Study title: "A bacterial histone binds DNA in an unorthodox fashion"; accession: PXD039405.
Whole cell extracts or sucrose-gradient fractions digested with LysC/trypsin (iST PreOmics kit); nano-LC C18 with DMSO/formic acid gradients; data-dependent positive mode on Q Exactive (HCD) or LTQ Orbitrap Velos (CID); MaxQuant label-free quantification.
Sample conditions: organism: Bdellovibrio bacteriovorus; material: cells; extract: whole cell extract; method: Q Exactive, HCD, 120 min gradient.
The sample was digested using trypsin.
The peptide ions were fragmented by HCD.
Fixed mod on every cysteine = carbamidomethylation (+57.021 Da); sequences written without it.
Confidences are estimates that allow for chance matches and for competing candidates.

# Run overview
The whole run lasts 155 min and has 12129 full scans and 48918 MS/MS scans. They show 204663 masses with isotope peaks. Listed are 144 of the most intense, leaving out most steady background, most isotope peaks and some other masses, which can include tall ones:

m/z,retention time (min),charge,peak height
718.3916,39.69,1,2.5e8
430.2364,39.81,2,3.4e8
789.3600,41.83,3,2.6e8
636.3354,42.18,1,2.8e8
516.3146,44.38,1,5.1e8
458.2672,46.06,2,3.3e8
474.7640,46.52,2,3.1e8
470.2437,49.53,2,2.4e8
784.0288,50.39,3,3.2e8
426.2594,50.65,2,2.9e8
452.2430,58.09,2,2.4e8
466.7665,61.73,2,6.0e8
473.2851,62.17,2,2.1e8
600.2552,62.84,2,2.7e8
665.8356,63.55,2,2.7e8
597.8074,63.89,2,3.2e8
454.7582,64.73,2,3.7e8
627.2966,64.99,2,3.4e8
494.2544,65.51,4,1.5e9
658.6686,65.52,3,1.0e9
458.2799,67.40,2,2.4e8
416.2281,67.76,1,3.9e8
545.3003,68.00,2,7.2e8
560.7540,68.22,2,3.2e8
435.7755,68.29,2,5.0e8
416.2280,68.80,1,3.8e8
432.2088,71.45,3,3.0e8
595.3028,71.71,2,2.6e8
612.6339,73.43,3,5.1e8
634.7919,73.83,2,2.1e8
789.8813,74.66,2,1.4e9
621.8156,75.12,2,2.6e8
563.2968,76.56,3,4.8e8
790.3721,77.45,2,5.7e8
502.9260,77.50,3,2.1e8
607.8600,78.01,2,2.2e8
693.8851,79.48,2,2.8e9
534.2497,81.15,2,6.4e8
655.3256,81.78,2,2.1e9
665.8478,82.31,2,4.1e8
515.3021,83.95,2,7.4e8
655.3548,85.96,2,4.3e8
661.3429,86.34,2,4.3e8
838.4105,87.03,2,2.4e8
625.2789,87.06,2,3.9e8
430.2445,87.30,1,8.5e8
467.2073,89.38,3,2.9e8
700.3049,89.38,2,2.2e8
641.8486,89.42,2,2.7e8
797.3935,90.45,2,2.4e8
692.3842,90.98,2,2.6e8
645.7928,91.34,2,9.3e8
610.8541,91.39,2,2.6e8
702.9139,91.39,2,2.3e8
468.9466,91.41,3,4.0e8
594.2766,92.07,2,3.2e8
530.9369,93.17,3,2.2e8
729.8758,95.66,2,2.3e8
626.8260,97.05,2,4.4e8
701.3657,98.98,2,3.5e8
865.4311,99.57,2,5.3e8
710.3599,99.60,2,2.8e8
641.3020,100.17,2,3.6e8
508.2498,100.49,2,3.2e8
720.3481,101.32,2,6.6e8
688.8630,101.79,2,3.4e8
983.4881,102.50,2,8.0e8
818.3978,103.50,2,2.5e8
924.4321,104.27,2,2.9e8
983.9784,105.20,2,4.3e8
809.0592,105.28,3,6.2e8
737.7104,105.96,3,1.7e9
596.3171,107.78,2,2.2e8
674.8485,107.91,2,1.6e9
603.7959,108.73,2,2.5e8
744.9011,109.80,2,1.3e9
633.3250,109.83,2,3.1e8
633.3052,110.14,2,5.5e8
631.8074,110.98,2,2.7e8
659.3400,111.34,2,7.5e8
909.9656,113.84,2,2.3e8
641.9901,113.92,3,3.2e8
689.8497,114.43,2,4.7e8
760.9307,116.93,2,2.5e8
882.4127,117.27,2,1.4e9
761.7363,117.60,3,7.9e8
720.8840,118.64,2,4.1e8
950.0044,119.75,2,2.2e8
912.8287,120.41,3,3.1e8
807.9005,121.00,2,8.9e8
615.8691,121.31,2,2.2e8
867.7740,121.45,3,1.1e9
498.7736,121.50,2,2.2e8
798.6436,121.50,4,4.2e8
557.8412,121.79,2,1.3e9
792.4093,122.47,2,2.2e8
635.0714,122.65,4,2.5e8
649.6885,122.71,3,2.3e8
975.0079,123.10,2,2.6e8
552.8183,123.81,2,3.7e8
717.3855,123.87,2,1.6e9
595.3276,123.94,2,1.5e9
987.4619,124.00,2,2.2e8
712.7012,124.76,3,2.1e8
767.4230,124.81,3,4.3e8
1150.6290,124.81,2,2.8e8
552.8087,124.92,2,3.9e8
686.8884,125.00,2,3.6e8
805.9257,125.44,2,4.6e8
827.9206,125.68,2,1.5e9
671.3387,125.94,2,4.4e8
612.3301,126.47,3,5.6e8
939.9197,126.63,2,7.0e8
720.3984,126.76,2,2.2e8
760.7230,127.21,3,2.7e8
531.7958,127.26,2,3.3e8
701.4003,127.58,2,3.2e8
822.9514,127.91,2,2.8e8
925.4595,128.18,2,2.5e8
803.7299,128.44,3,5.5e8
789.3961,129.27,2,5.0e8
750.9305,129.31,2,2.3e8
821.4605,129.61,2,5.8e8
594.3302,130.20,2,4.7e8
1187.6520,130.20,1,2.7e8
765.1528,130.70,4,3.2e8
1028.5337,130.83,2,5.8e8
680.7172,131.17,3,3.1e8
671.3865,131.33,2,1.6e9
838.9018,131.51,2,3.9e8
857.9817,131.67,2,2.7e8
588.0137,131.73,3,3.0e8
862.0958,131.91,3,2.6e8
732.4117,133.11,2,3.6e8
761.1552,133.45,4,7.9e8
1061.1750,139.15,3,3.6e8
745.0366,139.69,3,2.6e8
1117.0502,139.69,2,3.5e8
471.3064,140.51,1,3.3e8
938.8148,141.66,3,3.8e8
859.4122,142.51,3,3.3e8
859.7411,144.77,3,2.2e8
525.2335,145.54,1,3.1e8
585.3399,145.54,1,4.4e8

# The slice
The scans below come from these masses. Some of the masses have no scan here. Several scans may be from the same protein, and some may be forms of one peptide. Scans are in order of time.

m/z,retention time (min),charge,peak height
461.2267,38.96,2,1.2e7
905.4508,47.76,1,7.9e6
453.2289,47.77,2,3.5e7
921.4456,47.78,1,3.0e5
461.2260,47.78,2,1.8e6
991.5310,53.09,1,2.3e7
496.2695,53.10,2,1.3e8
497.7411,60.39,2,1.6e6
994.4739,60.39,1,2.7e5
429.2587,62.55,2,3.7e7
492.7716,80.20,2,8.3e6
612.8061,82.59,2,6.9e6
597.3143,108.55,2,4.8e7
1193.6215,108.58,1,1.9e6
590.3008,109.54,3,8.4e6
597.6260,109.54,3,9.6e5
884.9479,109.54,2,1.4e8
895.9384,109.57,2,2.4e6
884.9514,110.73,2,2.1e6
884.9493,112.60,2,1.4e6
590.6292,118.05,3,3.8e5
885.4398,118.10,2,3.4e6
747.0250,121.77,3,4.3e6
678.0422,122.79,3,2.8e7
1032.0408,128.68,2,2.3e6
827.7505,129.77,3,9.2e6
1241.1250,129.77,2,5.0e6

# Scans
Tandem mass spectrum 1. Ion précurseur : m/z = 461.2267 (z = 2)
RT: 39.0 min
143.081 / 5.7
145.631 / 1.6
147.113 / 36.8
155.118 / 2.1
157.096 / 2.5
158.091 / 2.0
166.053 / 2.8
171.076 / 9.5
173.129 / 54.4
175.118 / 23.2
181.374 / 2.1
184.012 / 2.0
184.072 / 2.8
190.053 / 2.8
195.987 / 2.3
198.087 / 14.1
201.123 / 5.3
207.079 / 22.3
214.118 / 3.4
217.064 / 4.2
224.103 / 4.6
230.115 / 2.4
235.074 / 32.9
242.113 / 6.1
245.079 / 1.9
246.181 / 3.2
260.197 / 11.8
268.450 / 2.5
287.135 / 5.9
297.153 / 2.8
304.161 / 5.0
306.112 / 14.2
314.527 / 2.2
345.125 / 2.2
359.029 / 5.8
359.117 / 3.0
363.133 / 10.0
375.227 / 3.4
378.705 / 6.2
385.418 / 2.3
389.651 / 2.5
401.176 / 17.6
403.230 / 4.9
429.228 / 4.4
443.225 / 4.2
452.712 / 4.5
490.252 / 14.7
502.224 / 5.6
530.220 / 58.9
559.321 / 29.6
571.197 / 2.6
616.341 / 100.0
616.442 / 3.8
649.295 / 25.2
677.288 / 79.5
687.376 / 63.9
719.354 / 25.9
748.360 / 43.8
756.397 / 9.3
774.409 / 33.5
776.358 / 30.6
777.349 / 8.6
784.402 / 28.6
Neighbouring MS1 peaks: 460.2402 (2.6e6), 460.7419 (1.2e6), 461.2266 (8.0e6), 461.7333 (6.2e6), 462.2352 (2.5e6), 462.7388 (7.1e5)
Possible identities: {"M(ox)SAGVGVER": "99%"}
Peak labels: y6 at 616.341, y7 at 687.376, y8 at 774.409, b2 at 235.074, y5 at 559.321, y1 at 175.118, a2 at 207.079, b3 at 306.112, b4 at 363.133, b2-CH4SO at 171.076, y8-H2O at 756.397, y8-H2O(2+) at 378.705, b3-CH4SO at 242.113, y2-NH3 at 287.135, y2 at 304.161, y3 at 403.230, parent-NH3(2+) at 452.712, parent-CH4SO(2+) at 429.228, y4-NH3 at 443.225, b2-H2O at 217.064, int(GVG) at 214.118, int(GV) at 157.096, b4-H2O at 345.125, y1-NH3 at 158.091

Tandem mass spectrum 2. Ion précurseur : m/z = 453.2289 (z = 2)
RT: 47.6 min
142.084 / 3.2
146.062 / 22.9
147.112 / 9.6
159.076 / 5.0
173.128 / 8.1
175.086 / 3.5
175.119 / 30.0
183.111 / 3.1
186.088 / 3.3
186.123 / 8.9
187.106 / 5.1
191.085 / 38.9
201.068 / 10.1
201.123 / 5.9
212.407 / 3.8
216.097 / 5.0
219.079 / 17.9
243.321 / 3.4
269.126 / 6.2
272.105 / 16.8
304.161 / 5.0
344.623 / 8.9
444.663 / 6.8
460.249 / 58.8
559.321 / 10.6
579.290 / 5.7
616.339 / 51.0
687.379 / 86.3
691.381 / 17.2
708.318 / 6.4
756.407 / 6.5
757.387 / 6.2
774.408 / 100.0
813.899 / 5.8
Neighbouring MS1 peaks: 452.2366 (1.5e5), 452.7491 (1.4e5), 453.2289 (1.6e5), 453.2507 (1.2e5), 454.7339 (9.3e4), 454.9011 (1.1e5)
Relative to scan 1, this peptide measures about 16.00 Da lighter. Shared peaks include that scan's y1, y2, y5, y6, y7 and y8. Moved by the same mass: that scan's b2 to 219.079.
Possible identities: {"MSAGVGVER": "99%"}
Peak labels: y8 at 774.408, y7 at 687.379, y4 at 460.249, y6 at 616.339, a2 at 191.085, y1 at 175.119, b2 at 219.079, b3-H2O at 272.105, y5 at 559.321, b2-H2O at 201.068, y8-H2O at 756.407, y8-NH3 at 757.387, int(SA) at 159.076, int(SAG) at 216.097, y2 at 304.161

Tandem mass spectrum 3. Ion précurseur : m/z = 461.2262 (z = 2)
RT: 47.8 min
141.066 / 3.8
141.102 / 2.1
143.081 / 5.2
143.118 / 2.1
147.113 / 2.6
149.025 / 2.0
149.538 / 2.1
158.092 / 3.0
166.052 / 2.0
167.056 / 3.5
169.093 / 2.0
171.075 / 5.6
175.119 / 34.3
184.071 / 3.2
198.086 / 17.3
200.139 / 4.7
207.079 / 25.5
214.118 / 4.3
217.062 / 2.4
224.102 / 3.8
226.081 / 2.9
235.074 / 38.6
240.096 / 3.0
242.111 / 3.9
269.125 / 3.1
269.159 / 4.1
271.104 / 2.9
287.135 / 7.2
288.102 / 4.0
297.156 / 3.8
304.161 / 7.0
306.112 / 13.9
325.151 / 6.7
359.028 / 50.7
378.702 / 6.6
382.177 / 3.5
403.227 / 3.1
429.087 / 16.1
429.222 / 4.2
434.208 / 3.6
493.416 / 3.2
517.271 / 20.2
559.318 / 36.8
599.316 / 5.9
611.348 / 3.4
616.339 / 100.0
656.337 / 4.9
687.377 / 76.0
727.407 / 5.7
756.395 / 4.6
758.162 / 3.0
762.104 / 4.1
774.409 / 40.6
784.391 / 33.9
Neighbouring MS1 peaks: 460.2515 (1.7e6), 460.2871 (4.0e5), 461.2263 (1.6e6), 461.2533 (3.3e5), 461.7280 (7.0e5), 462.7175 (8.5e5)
The same precursor as scan 1, but 9 min later. Shared peaks include that scan's b3, y1, y2, y3, y5, y6, y7 and y8.
Possible identities: {"M(ox)SAGVGVER": "99%"}
Peak labels: y6 at 616.339, y7 at 687.377, y8 at 774.409, b2 at 235.074, y5 at 559.318, y1 at 175.119, a2 at 207.079, b3 at 306.112, y2-NH3 at 287.135, y2 at 304.161, y8-H2O(2+) at 378.702, y6-NH3 at 599.316, b2-CH4SO at 171.075, y8-H2O at 756.395, int(GVG) at 214.118, b3-H2O at 288.102, b3-CH4SO at 242.111, y3 at 403.227, y1-NH3 at 158.092, b2-H2O at 217.062

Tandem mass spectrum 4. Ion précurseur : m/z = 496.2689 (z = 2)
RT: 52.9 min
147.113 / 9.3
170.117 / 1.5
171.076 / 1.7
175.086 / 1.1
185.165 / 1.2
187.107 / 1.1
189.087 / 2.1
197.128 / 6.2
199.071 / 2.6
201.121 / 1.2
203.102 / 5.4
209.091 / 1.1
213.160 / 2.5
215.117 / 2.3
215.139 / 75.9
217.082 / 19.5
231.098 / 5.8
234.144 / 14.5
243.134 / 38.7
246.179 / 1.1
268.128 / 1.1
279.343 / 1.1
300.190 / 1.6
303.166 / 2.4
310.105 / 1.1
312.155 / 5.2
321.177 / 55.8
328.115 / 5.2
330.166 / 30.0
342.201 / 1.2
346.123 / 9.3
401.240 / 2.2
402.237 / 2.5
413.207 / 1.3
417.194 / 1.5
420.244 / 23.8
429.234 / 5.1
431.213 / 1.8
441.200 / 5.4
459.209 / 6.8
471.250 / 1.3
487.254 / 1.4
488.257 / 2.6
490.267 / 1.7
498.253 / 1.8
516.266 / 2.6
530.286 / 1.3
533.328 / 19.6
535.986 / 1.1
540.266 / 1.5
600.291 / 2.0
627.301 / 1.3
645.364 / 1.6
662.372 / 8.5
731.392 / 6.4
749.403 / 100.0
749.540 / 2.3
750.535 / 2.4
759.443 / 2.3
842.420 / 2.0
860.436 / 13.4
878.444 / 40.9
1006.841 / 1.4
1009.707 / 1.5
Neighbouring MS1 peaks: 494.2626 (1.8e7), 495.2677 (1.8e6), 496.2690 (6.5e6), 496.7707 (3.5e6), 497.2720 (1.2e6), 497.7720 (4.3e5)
Possible identities: {"IESELVSSK": "99%"}
Peak labels: y7 at 749.403, a2 at 215.139, y3 at 321.177, y8 at 878.444, b2 at 243.134, b3 at 330.166, y4 at 420.244, y5 at 533.328, int(ES) at 217.082, y2 at 234.144, y8-H2O at 860.436, y1 at 147.113, int(ESE) at 346.123, y6 at 662.372, b4 at 459.209, y7-H2O at 731.392, b4-H2O at 441.200, b3-H2O at 312.155, int(ESE-H2O) at 328.115, int(SELV) at 429.234, int(ES-H2O) at 199.071, int(LV) at 213.160, y4-H2O at 402.237, y3-H2O at 303.166, int(ES-CO) at 189.087, y8-NH3(2+) at 431.213, int(LVS) at 300.190, int(LV-CO) at 185.165, int(ELV) at 342.201, int(VS) at 187.107

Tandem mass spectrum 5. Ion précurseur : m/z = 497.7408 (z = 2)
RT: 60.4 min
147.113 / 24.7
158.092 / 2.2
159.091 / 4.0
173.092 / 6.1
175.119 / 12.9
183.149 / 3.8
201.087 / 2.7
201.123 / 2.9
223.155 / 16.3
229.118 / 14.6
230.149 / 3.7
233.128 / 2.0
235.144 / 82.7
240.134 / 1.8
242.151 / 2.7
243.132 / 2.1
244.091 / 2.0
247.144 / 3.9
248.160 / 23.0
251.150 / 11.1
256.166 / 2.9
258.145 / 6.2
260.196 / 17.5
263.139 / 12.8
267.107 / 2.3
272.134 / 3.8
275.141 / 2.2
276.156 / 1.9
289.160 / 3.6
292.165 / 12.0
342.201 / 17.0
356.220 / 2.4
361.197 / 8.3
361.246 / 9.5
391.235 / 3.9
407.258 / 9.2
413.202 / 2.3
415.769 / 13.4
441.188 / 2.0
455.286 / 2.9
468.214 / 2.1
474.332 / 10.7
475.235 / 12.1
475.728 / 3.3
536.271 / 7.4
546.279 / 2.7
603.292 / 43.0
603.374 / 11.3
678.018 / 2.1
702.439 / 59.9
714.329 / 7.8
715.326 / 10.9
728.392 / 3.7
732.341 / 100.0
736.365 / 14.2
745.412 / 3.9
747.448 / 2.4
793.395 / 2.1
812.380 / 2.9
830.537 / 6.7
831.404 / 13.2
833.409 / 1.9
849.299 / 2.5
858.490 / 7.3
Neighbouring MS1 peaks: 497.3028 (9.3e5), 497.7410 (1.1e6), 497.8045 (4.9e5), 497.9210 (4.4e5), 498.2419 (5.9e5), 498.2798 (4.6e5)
Possible identities: {"YVEGAWNR": "99%"}
Peak labels: y6 at 732.341, a2 at 235.144, y5 at 603.292, int(VE) at 229.118, y7 at 831.404, y1 at 175.119, b2 at 263.139, y3 at 475.235, y6-NH3 at 715.326, y6-H2O at 714.329, W immonium at 159.091, y2-NH3 at 272.134, y2 at 289.160, int(VE-CO) at 201.123, y4 at 546.279, y1-NH3 at 158.092

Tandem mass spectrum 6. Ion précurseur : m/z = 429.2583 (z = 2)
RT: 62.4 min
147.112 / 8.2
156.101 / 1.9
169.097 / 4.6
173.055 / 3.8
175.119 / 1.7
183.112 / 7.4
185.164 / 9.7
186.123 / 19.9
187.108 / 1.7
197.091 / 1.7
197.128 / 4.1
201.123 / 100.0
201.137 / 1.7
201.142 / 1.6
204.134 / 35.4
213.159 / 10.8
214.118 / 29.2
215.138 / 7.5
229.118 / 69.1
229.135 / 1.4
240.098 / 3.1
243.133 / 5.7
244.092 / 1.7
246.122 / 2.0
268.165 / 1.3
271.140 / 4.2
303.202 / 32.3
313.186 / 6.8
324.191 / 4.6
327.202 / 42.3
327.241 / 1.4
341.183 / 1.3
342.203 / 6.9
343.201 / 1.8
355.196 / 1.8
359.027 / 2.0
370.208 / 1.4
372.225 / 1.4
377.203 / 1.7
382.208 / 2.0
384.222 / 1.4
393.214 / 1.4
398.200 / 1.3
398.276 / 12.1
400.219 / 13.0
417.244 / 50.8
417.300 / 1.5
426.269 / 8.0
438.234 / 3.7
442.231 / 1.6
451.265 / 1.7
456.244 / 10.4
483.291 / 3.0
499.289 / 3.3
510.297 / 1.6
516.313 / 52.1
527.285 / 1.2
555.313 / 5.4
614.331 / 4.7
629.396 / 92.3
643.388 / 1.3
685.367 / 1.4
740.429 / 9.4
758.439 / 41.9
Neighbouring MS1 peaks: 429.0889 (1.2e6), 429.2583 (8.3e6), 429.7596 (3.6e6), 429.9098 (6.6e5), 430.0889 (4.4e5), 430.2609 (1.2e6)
Possible identities: {"VEIVNVGK": "70%", "VELVNVGK": "25%"}
These differ only by I and L, which have the same mass.
Peak labels for the leading candidate: a2 at 201.123, y6 at 629.396, b2 at 229.118, y5 at 516.313, y4 at 417.244, int(IVN) at 327.202, y7 at 758.439, y2 at 204.134, y3 at 303.202, int(VN) at 214.118, y2-H2O at 186.123, y4-NH3 at 400.219, int(IV) at 213.159, int(EIVN) at 456.244, int(IV-CO) at 185.164, y7-H2O at 740.429, y1 at 147.112, int(IVNV) at 426.269, int(EI-CO) at 215.138, b3 at 342.203, int(VNV) at 313.186, int(EI) at 243.133, b5 at 555.313, b3-H2O at 324.191, int(NVG) at 271.140, y5-NH3 at 499.289, y2-NH3 at 187.108, int(VNVG) at 370.208

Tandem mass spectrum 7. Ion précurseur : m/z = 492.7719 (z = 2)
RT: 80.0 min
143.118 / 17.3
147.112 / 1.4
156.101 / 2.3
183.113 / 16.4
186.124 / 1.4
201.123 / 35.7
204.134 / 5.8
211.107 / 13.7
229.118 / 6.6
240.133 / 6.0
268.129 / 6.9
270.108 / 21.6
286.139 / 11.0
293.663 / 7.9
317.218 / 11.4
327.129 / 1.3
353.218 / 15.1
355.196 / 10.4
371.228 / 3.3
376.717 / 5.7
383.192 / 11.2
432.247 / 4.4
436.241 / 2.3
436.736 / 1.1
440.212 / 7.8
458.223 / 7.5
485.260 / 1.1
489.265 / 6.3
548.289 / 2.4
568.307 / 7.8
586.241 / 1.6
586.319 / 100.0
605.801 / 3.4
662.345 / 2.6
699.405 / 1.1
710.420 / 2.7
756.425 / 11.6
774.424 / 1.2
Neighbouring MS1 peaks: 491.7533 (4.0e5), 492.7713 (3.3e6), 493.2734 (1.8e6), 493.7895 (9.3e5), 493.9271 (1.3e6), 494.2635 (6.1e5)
Possible identities: unidentified

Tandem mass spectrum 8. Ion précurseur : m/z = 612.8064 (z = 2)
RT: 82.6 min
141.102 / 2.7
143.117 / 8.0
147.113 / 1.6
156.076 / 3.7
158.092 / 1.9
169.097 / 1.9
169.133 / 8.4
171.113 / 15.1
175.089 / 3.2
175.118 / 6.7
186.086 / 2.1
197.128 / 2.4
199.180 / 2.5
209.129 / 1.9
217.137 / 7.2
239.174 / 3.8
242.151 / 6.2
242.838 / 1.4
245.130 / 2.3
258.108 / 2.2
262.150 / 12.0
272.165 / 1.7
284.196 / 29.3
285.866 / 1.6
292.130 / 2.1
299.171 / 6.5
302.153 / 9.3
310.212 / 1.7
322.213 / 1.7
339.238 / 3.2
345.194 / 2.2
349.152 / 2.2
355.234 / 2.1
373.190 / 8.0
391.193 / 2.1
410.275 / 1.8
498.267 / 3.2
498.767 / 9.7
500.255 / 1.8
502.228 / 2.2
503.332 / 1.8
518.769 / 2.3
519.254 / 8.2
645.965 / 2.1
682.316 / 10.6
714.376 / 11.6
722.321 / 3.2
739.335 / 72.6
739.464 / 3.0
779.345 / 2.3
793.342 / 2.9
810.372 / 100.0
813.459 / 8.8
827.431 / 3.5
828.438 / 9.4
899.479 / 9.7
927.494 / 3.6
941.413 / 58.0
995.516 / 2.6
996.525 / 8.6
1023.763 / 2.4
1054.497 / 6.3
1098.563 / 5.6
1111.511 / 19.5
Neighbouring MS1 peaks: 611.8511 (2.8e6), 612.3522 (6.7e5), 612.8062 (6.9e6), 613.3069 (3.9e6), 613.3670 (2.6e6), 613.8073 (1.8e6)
Possible identities: {"LGLMAGYQESR": "99%"}
Peak labels: y7 at 810.372, y6 at 739.335, y8 at 941.413, b3 at 284.196, y10 at 1111.511, b2 at 171.113, y2 at 262.150, y5 at 682.316, int(GLM) at 302.153, y4 at 519.254, int(GLMA) at 373.190, a2 at 143.117, int(LM-CO) at 217.137, y1 at 175.118, y9 at 1054.497, y7-NH3 at 793.342, int(LM) at 245.130, int(GYQ) at 349.152, y4-NH3 at 502.228, int(QE) at 258.108, int(YQ) at 292.130, y3 at 391.193, y1-NH3 at 158.092

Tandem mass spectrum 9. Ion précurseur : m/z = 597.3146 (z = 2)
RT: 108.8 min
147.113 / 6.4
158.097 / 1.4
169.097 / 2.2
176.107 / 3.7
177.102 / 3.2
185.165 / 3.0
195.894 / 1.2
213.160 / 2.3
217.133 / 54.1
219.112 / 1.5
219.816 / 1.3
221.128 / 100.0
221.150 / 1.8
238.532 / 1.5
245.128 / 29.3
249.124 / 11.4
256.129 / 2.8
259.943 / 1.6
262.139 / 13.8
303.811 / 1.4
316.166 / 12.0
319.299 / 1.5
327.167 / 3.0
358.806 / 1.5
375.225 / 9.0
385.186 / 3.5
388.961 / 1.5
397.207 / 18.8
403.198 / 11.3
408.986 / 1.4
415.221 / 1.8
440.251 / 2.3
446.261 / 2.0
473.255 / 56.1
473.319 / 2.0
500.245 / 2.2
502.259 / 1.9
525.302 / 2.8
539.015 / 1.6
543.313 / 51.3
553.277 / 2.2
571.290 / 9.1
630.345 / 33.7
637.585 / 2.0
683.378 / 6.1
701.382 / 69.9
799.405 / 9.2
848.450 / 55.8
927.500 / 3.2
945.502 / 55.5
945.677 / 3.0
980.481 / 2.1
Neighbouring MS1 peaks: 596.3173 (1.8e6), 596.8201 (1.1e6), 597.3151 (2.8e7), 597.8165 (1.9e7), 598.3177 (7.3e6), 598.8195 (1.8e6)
Possible identities: {"TFPFASPALDK": "99%"}
Peak labels: a2 at 221.128, y7 at 701.382, y9(2+) at 473.255, y8 at 848.450, y9 at 945.502, int(FP-CO) at 217.133, y5 at 543.313, y6 at 630.345, int(FP) at 245.128, int(PALD) at 397.207, y2 at 262.139, int(PFA) at 316.166, b2 at 249.124, int(PFAS) at 403.198, int(PFASPA) at 571.290, y3 at 375.225, y1 at 147.113, y9-H2O at 927.500, int(ASPA) at 327.167, int(ASP) at 256.129, y5-H2O at 525.302, int(PA) at 169.097, y4 at 446.261, int(FA) at 219.112

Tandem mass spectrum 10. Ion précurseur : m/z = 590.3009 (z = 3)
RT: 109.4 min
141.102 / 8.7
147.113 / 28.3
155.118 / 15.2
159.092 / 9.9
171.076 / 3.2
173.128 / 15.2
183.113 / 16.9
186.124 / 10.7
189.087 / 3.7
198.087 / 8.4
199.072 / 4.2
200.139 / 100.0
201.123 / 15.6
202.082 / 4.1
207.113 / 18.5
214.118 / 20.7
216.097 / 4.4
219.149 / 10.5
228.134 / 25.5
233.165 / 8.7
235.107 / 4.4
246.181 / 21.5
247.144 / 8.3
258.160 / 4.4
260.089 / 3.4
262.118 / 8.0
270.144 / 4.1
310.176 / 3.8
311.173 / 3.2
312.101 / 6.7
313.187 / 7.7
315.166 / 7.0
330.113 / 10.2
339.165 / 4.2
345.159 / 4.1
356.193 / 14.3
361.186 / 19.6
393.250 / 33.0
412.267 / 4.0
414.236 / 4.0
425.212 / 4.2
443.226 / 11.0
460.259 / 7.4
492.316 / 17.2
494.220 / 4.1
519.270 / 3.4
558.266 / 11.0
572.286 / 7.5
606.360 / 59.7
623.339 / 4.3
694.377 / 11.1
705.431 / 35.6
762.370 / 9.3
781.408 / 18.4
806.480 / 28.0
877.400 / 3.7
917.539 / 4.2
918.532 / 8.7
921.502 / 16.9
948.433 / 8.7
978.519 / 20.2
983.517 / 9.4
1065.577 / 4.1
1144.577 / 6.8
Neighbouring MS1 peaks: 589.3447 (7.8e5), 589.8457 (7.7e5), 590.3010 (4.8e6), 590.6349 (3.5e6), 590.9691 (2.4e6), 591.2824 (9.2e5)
Possible identities: {"NIQSFNSGDTVNVFVK": "99%"}
Peak labels: a2 at 200.139, y5 at 606.360, y6 at 705.431, y3 at 393.250, y1 at 147.113, y7 at 806.480, b2 at 228.134, y2 at 246.181, int(VN) at 214.118, y9 at 978.519, int(NVF) at 361.186, int(SF-CO) at 207.113, y4 at 492.316, int(TV-H2O) at 183.113, y8 at 921.502, int(TV) at 201.123, int(TV-CO) at 173.128, b3 at 356.193, b4 at 443.226, int(VN-CO) at 186.124, int(VF-CO) at 219.149, y14-H2O(2+) at 762.370, int(QS-H2O) at 198.087, int(VF) at 247.144, int(FN) at 262.118, int(VNV) at 313.187, b5-H2O at 572.286, int(TVN) at 315.166, int(SF) at 235.107, int(QS) at 216.097, b3-NH3 at 339.165, b4-H2O at 425.212, int(NS) at 202.082, int(TVNV) at 414.236, int(SGD) at 260.089

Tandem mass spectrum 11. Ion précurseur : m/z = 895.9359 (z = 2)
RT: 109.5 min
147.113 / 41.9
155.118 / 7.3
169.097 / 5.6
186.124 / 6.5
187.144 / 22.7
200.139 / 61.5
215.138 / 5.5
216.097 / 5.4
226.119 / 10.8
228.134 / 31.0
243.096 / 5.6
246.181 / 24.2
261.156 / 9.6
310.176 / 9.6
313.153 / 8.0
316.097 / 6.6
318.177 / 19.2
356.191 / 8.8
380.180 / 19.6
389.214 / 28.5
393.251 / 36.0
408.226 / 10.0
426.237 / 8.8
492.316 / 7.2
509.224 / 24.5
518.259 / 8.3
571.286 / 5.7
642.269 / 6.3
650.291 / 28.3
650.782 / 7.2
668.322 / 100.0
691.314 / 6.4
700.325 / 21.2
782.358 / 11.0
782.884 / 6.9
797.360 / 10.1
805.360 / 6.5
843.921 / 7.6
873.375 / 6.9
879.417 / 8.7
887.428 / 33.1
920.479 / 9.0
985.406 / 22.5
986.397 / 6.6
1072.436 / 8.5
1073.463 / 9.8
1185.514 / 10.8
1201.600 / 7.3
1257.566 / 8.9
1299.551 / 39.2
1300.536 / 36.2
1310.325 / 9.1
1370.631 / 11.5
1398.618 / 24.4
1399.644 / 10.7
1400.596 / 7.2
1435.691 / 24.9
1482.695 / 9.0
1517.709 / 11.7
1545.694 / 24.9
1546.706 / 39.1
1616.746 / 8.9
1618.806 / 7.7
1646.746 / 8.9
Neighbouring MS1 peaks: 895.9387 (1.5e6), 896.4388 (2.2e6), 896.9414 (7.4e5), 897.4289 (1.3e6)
Compared with scan 10, this peptide measures about 21.98 Da heavier. Shared peaks include that scan's b2, b3, y1, y2, y3 and y4.
Possible identities: {"NIQSFNSGDTVNVFVK with a sodium ion in place of a proton (+21.982 Da); the site is not settled": "90%"}
Peak labels: a2 at 200.139, y1 at 147.113, b12 at 1299.551, y14-NH3 at 1546.706, y3 at 393.251, parent-NH3(2+) at 887.428, b2 at 228.134, y13 at 1435.691, b14 at 1545.694, b13 at 1398.618, y2 at 246.181, b9 at 985.406, a13 at 1370.631, b11 at 1185.514, b3 at 356.191, y11 at 1201.600, y4 at 492.316, int(QS) at 216.097

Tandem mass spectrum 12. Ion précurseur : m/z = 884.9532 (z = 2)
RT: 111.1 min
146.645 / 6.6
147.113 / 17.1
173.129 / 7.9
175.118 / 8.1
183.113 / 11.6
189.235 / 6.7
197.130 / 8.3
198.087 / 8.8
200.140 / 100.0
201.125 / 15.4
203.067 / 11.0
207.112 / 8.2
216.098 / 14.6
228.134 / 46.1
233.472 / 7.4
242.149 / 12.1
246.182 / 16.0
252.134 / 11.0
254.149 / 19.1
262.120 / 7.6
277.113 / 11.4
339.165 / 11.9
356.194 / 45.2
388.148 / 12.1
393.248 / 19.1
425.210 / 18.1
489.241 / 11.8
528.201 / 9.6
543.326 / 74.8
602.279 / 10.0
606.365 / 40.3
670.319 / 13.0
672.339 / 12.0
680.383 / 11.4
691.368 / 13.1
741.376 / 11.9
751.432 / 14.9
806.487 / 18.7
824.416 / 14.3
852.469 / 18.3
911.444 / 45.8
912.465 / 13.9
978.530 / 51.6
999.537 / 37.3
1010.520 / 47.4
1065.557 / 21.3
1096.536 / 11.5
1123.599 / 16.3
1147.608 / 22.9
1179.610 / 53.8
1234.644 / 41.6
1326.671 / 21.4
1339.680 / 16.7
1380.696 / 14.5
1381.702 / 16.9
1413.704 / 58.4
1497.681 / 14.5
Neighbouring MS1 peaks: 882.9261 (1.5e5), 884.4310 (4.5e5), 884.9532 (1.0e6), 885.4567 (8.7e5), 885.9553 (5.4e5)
Same neutral mass as scan 10, at another charge, but 2 min later. The peaks in common include scan 10's b2, b3, y1, y2, y3, y5, y7 and y9.
Possible identities: {"NIQSFNSGDTVNVFVK": "90%"}
Peak labels: a2 at 200.140, y13 at 1413.704, y11 at 1179.610, y9 at 978.530, b2 at 228.134, b3 at 356.194, y5 at 606.365, y12 at 1326.671, y10 at 1065.557, y3 at 393.248, y7 at 806.487, b4-H2O at 425.210, y1 at 147.113, y2 at 246.182, int(TV) at 201.125, int(QS) at 216.098, int(IQ) at 242.149, b3-NH3 at 339.165, int(TV-H2O) at 183.113, int(QS-H2O) at 198.087, int(TV-CO) at 173.129, int(FN) at 262.120

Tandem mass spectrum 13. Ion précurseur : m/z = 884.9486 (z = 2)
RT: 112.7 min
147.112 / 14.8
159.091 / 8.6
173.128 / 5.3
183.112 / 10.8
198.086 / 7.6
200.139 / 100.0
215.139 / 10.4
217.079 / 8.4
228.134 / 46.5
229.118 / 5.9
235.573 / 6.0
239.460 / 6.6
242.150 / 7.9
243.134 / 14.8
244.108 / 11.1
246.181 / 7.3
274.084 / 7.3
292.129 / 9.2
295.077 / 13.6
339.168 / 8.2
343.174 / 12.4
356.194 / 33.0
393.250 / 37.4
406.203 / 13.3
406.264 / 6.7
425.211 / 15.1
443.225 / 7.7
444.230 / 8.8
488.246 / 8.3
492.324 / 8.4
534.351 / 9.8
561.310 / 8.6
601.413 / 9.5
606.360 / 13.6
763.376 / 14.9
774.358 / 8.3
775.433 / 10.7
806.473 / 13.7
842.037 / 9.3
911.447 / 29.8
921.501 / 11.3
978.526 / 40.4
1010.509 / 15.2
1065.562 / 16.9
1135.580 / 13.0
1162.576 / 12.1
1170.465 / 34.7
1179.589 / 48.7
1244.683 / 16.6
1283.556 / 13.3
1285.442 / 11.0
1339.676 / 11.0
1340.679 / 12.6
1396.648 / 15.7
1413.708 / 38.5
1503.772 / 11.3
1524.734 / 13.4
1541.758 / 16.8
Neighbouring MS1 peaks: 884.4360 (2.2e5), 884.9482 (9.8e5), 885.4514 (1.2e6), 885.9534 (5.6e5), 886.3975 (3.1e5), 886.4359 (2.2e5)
Same neutral mass as scan 10, at another charge, but 3 min later. Shared peaks include scan 10's y1, y2, y3, y4, y5, y7, y8 and y9.
Possible identities: {"NIQSFNSGDTVNVFVK": "99%"}
Peak labels: a2 at 200.139, y11 at 1179.589, b2 at 228.134, y9 at 978.526, y13 at 1413.708, y3 at 393.250, b3 at 356.194, y10 at 1065.562, y14 at 1541.758, b4-H2O at 425.211, y1 at 147.112, y7 at 806.473, y5 at 606.360, y14-NH3 at 1524.734, y11-NH3 at 1162.576, y8 at 921.501, y4 at 492.324, b3-NH3 at 339.168, int(IQ) at 242.150, b4 at 443.225, y2 at 246.181

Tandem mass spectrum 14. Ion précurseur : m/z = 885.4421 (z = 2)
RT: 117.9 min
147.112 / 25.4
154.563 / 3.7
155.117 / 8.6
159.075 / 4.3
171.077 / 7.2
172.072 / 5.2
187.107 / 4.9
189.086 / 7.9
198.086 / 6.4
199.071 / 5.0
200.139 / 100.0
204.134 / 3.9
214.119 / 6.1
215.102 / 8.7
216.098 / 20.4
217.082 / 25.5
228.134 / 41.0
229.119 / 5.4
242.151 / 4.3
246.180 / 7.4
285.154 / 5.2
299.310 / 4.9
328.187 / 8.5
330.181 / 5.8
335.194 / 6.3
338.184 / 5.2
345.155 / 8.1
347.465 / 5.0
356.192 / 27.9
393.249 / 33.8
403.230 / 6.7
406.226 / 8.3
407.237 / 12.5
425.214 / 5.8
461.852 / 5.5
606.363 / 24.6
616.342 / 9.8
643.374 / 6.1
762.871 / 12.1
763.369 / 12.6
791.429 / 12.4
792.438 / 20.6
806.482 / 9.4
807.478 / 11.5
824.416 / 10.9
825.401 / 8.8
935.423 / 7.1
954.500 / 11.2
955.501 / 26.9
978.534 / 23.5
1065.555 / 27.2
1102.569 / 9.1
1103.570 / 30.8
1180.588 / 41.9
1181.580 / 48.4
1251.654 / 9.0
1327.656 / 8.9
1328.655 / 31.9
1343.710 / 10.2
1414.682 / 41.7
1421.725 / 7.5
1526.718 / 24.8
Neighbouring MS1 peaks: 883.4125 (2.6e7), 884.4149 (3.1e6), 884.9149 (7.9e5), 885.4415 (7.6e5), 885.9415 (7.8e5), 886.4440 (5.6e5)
Compared with scan 12, this peptide measures about 0.98 Da heavier. Shared peaks include that scan's b3, y1, y2, y3, y5, y7, y9 and y10. Shifted by that mass: that scan's y11 to 1180.588, y12 to 1327.656, y13 to 1414.682.
Possible identities: {"NIQSFN(deam)SGDTVNVFVK": "99%"}
Peak labels: a2 at 200.139, y11 at 1180.588, y13 at 1414.682, b2 at 228.134, y3 at 393.249, b3 at 356.192, y10 at 1065.555, int(DT) at 217.082, y1 at 147.112, y5 at 606.363, y9 at 978.534, int(QS) at 216.098, y14-NH3(2+) at 763.369, y14-H2O(2+) at 762.871, y7 at 806.482, y12 at 1327.656, int(DT-CO) at 189.086, y2 at 246.180, int(QS-H2O) at 198.086, int(VN) at 214.119, b4-H2O at 425.214, b3-H2O at 338.184, int(DT-H2O) at 199.071, int(IQ) at 242.151

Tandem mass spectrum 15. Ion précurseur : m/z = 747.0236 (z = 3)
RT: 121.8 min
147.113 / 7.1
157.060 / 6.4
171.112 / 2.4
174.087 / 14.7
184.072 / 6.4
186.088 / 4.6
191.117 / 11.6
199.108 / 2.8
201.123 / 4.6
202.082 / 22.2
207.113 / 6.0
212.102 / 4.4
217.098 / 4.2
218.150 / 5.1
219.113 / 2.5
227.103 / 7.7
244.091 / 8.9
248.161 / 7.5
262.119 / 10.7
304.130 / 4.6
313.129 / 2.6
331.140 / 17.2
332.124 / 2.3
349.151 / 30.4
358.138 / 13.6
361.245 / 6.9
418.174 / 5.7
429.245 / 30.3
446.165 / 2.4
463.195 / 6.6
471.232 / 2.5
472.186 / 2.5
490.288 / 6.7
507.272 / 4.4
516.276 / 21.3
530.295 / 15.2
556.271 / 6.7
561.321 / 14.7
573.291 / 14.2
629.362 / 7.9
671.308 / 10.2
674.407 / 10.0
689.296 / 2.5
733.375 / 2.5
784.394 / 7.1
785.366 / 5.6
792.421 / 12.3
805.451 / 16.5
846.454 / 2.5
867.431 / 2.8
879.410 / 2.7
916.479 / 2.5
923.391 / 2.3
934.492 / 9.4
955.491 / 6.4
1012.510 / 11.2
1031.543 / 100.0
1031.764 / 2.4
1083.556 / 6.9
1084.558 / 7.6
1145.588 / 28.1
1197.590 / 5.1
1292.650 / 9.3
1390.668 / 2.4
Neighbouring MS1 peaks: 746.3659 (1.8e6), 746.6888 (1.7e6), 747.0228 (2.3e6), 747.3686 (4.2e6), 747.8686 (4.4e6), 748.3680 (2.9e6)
Possible identities: {"DQNYYSVAVNAGYYVTPNAK selected as M+2": "99%"}
Peak labels: y4 at 429.245, y5 at 530.295, b3 at 358.138, y7 at 792.421, y9 at 1012.510, b2 at 244.091, y6 at 629.362, y10+i at 1084.558, y1 at 147.113, y10 at 1083.556, y8 at 955.491, y11 at 1197.590, y2 at 218.150, y2-NH3 at 201.123, b8-H2O at 923.391

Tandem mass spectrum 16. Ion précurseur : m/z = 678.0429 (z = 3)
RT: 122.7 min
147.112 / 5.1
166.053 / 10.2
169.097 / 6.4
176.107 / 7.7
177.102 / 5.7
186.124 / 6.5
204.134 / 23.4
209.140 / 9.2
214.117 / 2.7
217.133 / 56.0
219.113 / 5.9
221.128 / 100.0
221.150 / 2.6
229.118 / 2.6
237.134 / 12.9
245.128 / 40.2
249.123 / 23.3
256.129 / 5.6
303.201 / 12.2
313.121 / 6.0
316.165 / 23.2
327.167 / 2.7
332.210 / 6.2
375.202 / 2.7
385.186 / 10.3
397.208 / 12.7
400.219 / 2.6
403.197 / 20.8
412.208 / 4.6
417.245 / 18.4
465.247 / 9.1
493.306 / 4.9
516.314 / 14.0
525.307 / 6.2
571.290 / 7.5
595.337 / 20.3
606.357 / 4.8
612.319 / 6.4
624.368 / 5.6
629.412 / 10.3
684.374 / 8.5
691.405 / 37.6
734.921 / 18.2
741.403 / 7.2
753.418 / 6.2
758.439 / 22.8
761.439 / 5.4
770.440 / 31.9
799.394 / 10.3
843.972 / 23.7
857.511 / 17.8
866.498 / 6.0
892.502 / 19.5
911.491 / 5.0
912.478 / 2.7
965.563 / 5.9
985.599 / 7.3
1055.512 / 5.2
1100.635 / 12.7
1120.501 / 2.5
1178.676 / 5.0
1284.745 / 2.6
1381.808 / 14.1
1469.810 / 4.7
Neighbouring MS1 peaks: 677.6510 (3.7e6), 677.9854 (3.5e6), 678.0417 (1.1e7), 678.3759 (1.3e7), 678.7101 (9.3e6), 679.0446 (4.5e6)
Compared with scan 9, this peptide measures about 838.49 Da heavier. Shared peaks include that scan's b2 and y1. Moved by the same mass, divided by the ion's charge: that scan's y2 to 1100.635 (y10 here), y4 to 1284.745 (y12 here), y5 to 1381.808 (y13 here), y9(2+) to 892.502 (y17(2+) here).
Possible identities: {"TFPFASPALDKVEIVNVGK": "70%", "TFPFASPALDKVELVNVGK": "25%"}
These differ only by I and L, which have the same mass.
Peak labels for the leading candidate: a2 at 221.128, int(FP-CO) at 217.133, int(FP) at 245.128, y13(2+) at 691.405, y15(2+) at 770.440, y16(2+) at 843.972, y2 at 204.134, b2 at 249.123, int(PFA) at 316.165, y7 at 758.439, int(PFAS) at 403.197, y17(3+) at 595.337, y17(2+) at 892.502, y4 at 417.245, y14(2+) at 734.921, y8 at 857.511, y13 at 1381.808, y5 at 516.314, y10 at 1100.635, int(PALD) at 397.208, y3 at 303.201, int(PFASPA) at 571.290, y9 at 985.599, y2-H2O at 186.124, int(PA) at 169.097, int(FA) at 219.113, int(PALDKV) at 624.368, int(ASP) at 256.129, y15-H2O(2+) at 761.439, y1 at 147.112, y9(2+) at 493.306, int(VN) at 214.117, int(ASPA) at 327.167, y4-NH3 at 400.219, int(LD) at 229.118, y12 at 1284.745

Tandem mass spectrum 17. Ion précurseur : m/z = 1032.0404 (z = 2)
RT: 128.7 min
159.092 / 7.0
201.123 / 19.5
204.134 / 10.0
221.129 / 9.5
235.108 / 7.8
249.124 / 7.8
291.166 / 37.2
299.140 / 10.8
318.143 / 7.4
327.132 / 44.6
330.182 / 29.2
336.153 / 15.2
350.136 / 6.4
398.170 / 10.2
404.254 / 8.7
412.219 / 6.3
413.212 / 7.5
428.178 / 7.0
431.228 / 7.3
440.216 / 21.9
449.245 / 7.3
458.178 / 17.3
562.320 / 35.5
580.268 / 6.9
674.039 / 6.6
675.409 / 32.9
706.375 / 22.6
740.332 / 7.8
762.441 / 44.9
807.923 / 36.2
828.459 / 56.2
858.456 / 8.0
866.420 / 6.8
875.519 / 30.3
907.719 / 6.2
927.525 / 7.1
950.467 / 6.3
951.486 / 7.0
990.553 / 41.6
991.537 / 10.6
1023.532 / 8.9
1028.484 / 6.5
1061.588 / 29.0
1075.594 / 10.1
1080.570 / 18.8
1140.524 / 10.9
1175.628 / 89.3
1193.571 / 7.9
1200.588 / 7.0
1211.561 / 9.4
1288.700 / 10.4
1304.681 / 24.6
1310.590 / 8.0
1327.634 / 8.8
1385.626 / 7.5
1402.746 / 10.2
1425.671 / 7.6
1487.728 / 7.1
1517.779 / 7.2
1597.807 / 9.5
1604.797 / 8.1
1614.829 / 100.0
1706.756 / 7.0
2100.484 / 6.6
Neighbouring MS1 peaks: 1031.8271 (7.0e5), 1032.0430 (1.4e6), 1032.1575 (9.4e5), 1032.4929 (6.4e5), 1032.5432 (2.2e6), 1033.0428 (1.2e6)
Possible identities: {"LSFTPDNINADISLGTLSGK": "99%"}
Peak labels: y16 at 1614.829, y12 at 1175.628, y8 at 762.441, int(PDN) at 327.132, y10 at 990.553, y3 at 291.166, y16(2+) at 807.923, y6 at 562.320, y7 at 675.409, y9 at 875.519, b3-H2O at 330.182, y11 at 1061.588, int(PDNI) at 440.216, b2 at 201.123, int(SFT) at 336.153, y13 at 1288.700, y14 at 1402.746, y2 at 204.134, y16-NH3 at 1597.807, int(FT-CO) at 221.129, parent-NH3(2+) at 1023.532, y4 at 404.254, y17(2+) at 858.456, int(FT) at 249.124, int(SF) at 235.108, int(NINA) at 413.212, int(SFT-H2O) at 318.143, b4 at 449.245, b4-H2O at 431.228, y15 at 1517.779, int(TPDN) at 428.178

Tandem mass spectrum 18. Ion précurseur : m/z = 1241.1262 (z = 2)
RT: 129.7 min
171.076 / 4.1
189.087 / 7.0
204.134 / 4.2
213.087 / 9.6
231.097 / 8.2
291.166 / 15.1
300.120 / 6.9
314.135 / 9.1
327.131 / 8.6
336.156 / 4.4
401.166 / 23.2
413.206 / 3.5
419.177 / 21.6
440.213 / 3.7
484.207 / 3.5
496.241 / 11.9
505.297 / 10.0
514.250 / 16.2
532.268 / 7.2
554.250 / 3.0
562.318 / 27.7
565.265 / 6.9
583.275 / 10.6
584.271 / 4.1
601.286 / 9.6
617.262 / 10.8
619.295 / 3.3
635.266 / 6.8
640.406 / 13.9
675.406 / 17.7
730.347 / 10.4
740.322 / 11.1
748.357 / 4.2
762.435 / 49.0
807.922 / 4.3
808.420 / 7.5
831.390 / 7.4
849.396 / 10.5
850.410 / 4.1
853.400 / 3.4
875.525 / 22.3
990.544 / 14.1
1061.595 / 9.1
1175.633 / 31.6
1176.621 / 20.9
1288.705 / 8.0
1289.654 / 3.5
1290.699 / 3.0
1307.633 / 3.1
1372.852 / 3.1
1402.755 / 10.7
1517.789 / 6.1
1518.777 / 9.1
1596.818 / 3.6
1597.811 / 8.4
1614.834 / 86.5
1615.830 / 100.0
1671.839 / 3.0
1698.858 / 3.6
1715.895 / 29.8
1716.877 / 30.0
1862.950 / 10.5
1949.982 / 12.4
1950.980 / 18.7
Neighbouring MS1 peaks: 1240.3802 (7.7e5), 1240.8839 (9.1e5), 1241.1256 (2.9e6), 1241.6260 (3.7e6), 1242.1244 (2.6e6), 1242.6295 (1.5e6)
Compared with scan 17, the neutral mass is about 418.17 Da heavier. The peaks in common include that scan's y10, y11, y12, y13, y14, y15, y16 and y16(2+). Moved by the same mass: scan 17's b2 to 619.295 (b6 here).
Possible identities: {"STETLSFTPDNINADISLGTLSGK": "99%"}
Peak labels: y16+i at 1615.830, y16 at 1614.834, y8 at 762.435, y12 at 1175.633, y17 at 1715.895, y6 at 562.318, b4-H2O at 401.166, y9 at 875.525, b4 at 419.177, y19+i at 1950.980, y7 at 675.406, b5-H2O at 514.250, y3 at 291.166, y10 at 990.544, y19 at 1949.982, y14 at 1402.755, y18 at 1862.950, b8-H2O at 849.396, y5 at 505.297, int(PD) at 213.087, b6-H2O at 601.286, int(TPD) at 314.135, y11 at 1061.595, int(PDN) at 327.131, y16-NH3 at 1597.811, int(TE) at 231.097, y13 at 1288.705, y16(2+)+i at 808.420, b5 at 532.268, b2 at 189.087, b3-H2O at 300.120, y15 at 1517.789, int(SFT) at 336.156, y16(2+) at 807.922, y2 at 204.134, b7-H2O at 748.357, b2-H2O at 171.076, int(PDNI) at 440.213, y17-NH3 at 1698.858, y16-H2O at 1596.818, b6 at 619.295

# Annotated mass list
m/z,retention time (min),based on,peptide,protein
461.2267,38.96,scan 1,M(ox)SAGVGVER,rplS
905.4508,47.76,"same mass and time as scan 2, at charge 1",MSAGVGVER,rplS
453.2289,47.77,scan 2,MSAGVGVER,rplS
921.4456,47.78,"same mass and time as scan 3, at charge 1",M(ox)SAGVGVER,rplS
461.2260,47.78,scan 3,M(ox)SAGVGVER,rplS
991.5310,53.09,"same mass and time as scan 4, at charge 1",IESELVSSK,rplS
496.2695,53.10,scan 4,IESELVSSK,rplS
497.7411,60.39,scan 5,YVEGAWNR,ompT
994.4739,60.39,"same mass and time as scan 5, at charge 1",YVEGAWNR,ompT
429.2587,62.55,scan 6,VEIVNVGK (I or L uncertain),rplS
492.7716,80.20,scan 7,unassigned,-
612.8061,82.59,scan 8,LGLMAGYQESR,ompT
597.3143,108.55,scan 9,TFPFASPALDK,rplS
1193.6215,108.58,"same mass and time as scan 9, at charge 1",TFPFASPALDK,rplS
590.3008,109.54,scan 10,NIQSFNSGDTVNVFVK,rplS
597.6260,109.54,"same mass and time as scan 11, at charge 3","NIQSFNSGDTVNVFVK, carrying a sodium ion in place of a proton (+21.982 Da) at an undetermined site",rplS
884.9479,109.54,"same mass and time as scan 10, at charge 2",NIQSFNSGDTVNVFVK,rplS
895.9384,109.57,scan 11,"NIQSFNSGDTVNVFVK and a sodium ion in place of a proton (+21.982 Da), position not fixed by the fragments",rplS
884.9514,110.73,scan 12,NIQSFNSGDTVNVFVK,rplS
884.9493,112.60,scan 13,NIQSFNSGDTVNVFVK,rplS
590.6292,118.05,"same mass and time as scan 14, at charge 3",NIQSFN(deam)SGDTVNVFVK,rplS
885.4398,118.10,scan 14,NIQSFN(deam)SGDTVNVFVK,rplS
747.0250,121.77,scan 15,DQNYYSVAVNAGYYVTPNAK selected as M+2,ompT
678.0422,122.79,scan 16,TFPFASPALDKVEIVNVGK (I or L uncertain),rplS
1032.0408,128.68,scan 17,LSFTPDNINADISLGTLSGK,ompT
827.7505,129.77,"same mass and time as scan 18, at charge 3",STETLSFTPDNINADISLGTLSGK,ompT
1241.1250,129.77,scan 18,STETLSFTPDNINADISLGTLSGK,ompT

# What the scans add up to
- Scans 1, 2, 3, 4, 6, 9, 10, 11, 12, 13, 14 and 16: 6 peptides of Large ribosomal subunit protein bL19 (rplS, Q6ML99). These scans cover residues 19-34, 67-94 and 113-121 of its 123 residues.
- Scans 5, 8, 15, 17 and 18: 5 peptides of Protease 7 (ompT, P09169, Escherichia coli). These scans cover residues 21-44, 148-158, 247-266 and 268-275 of its 317 residues.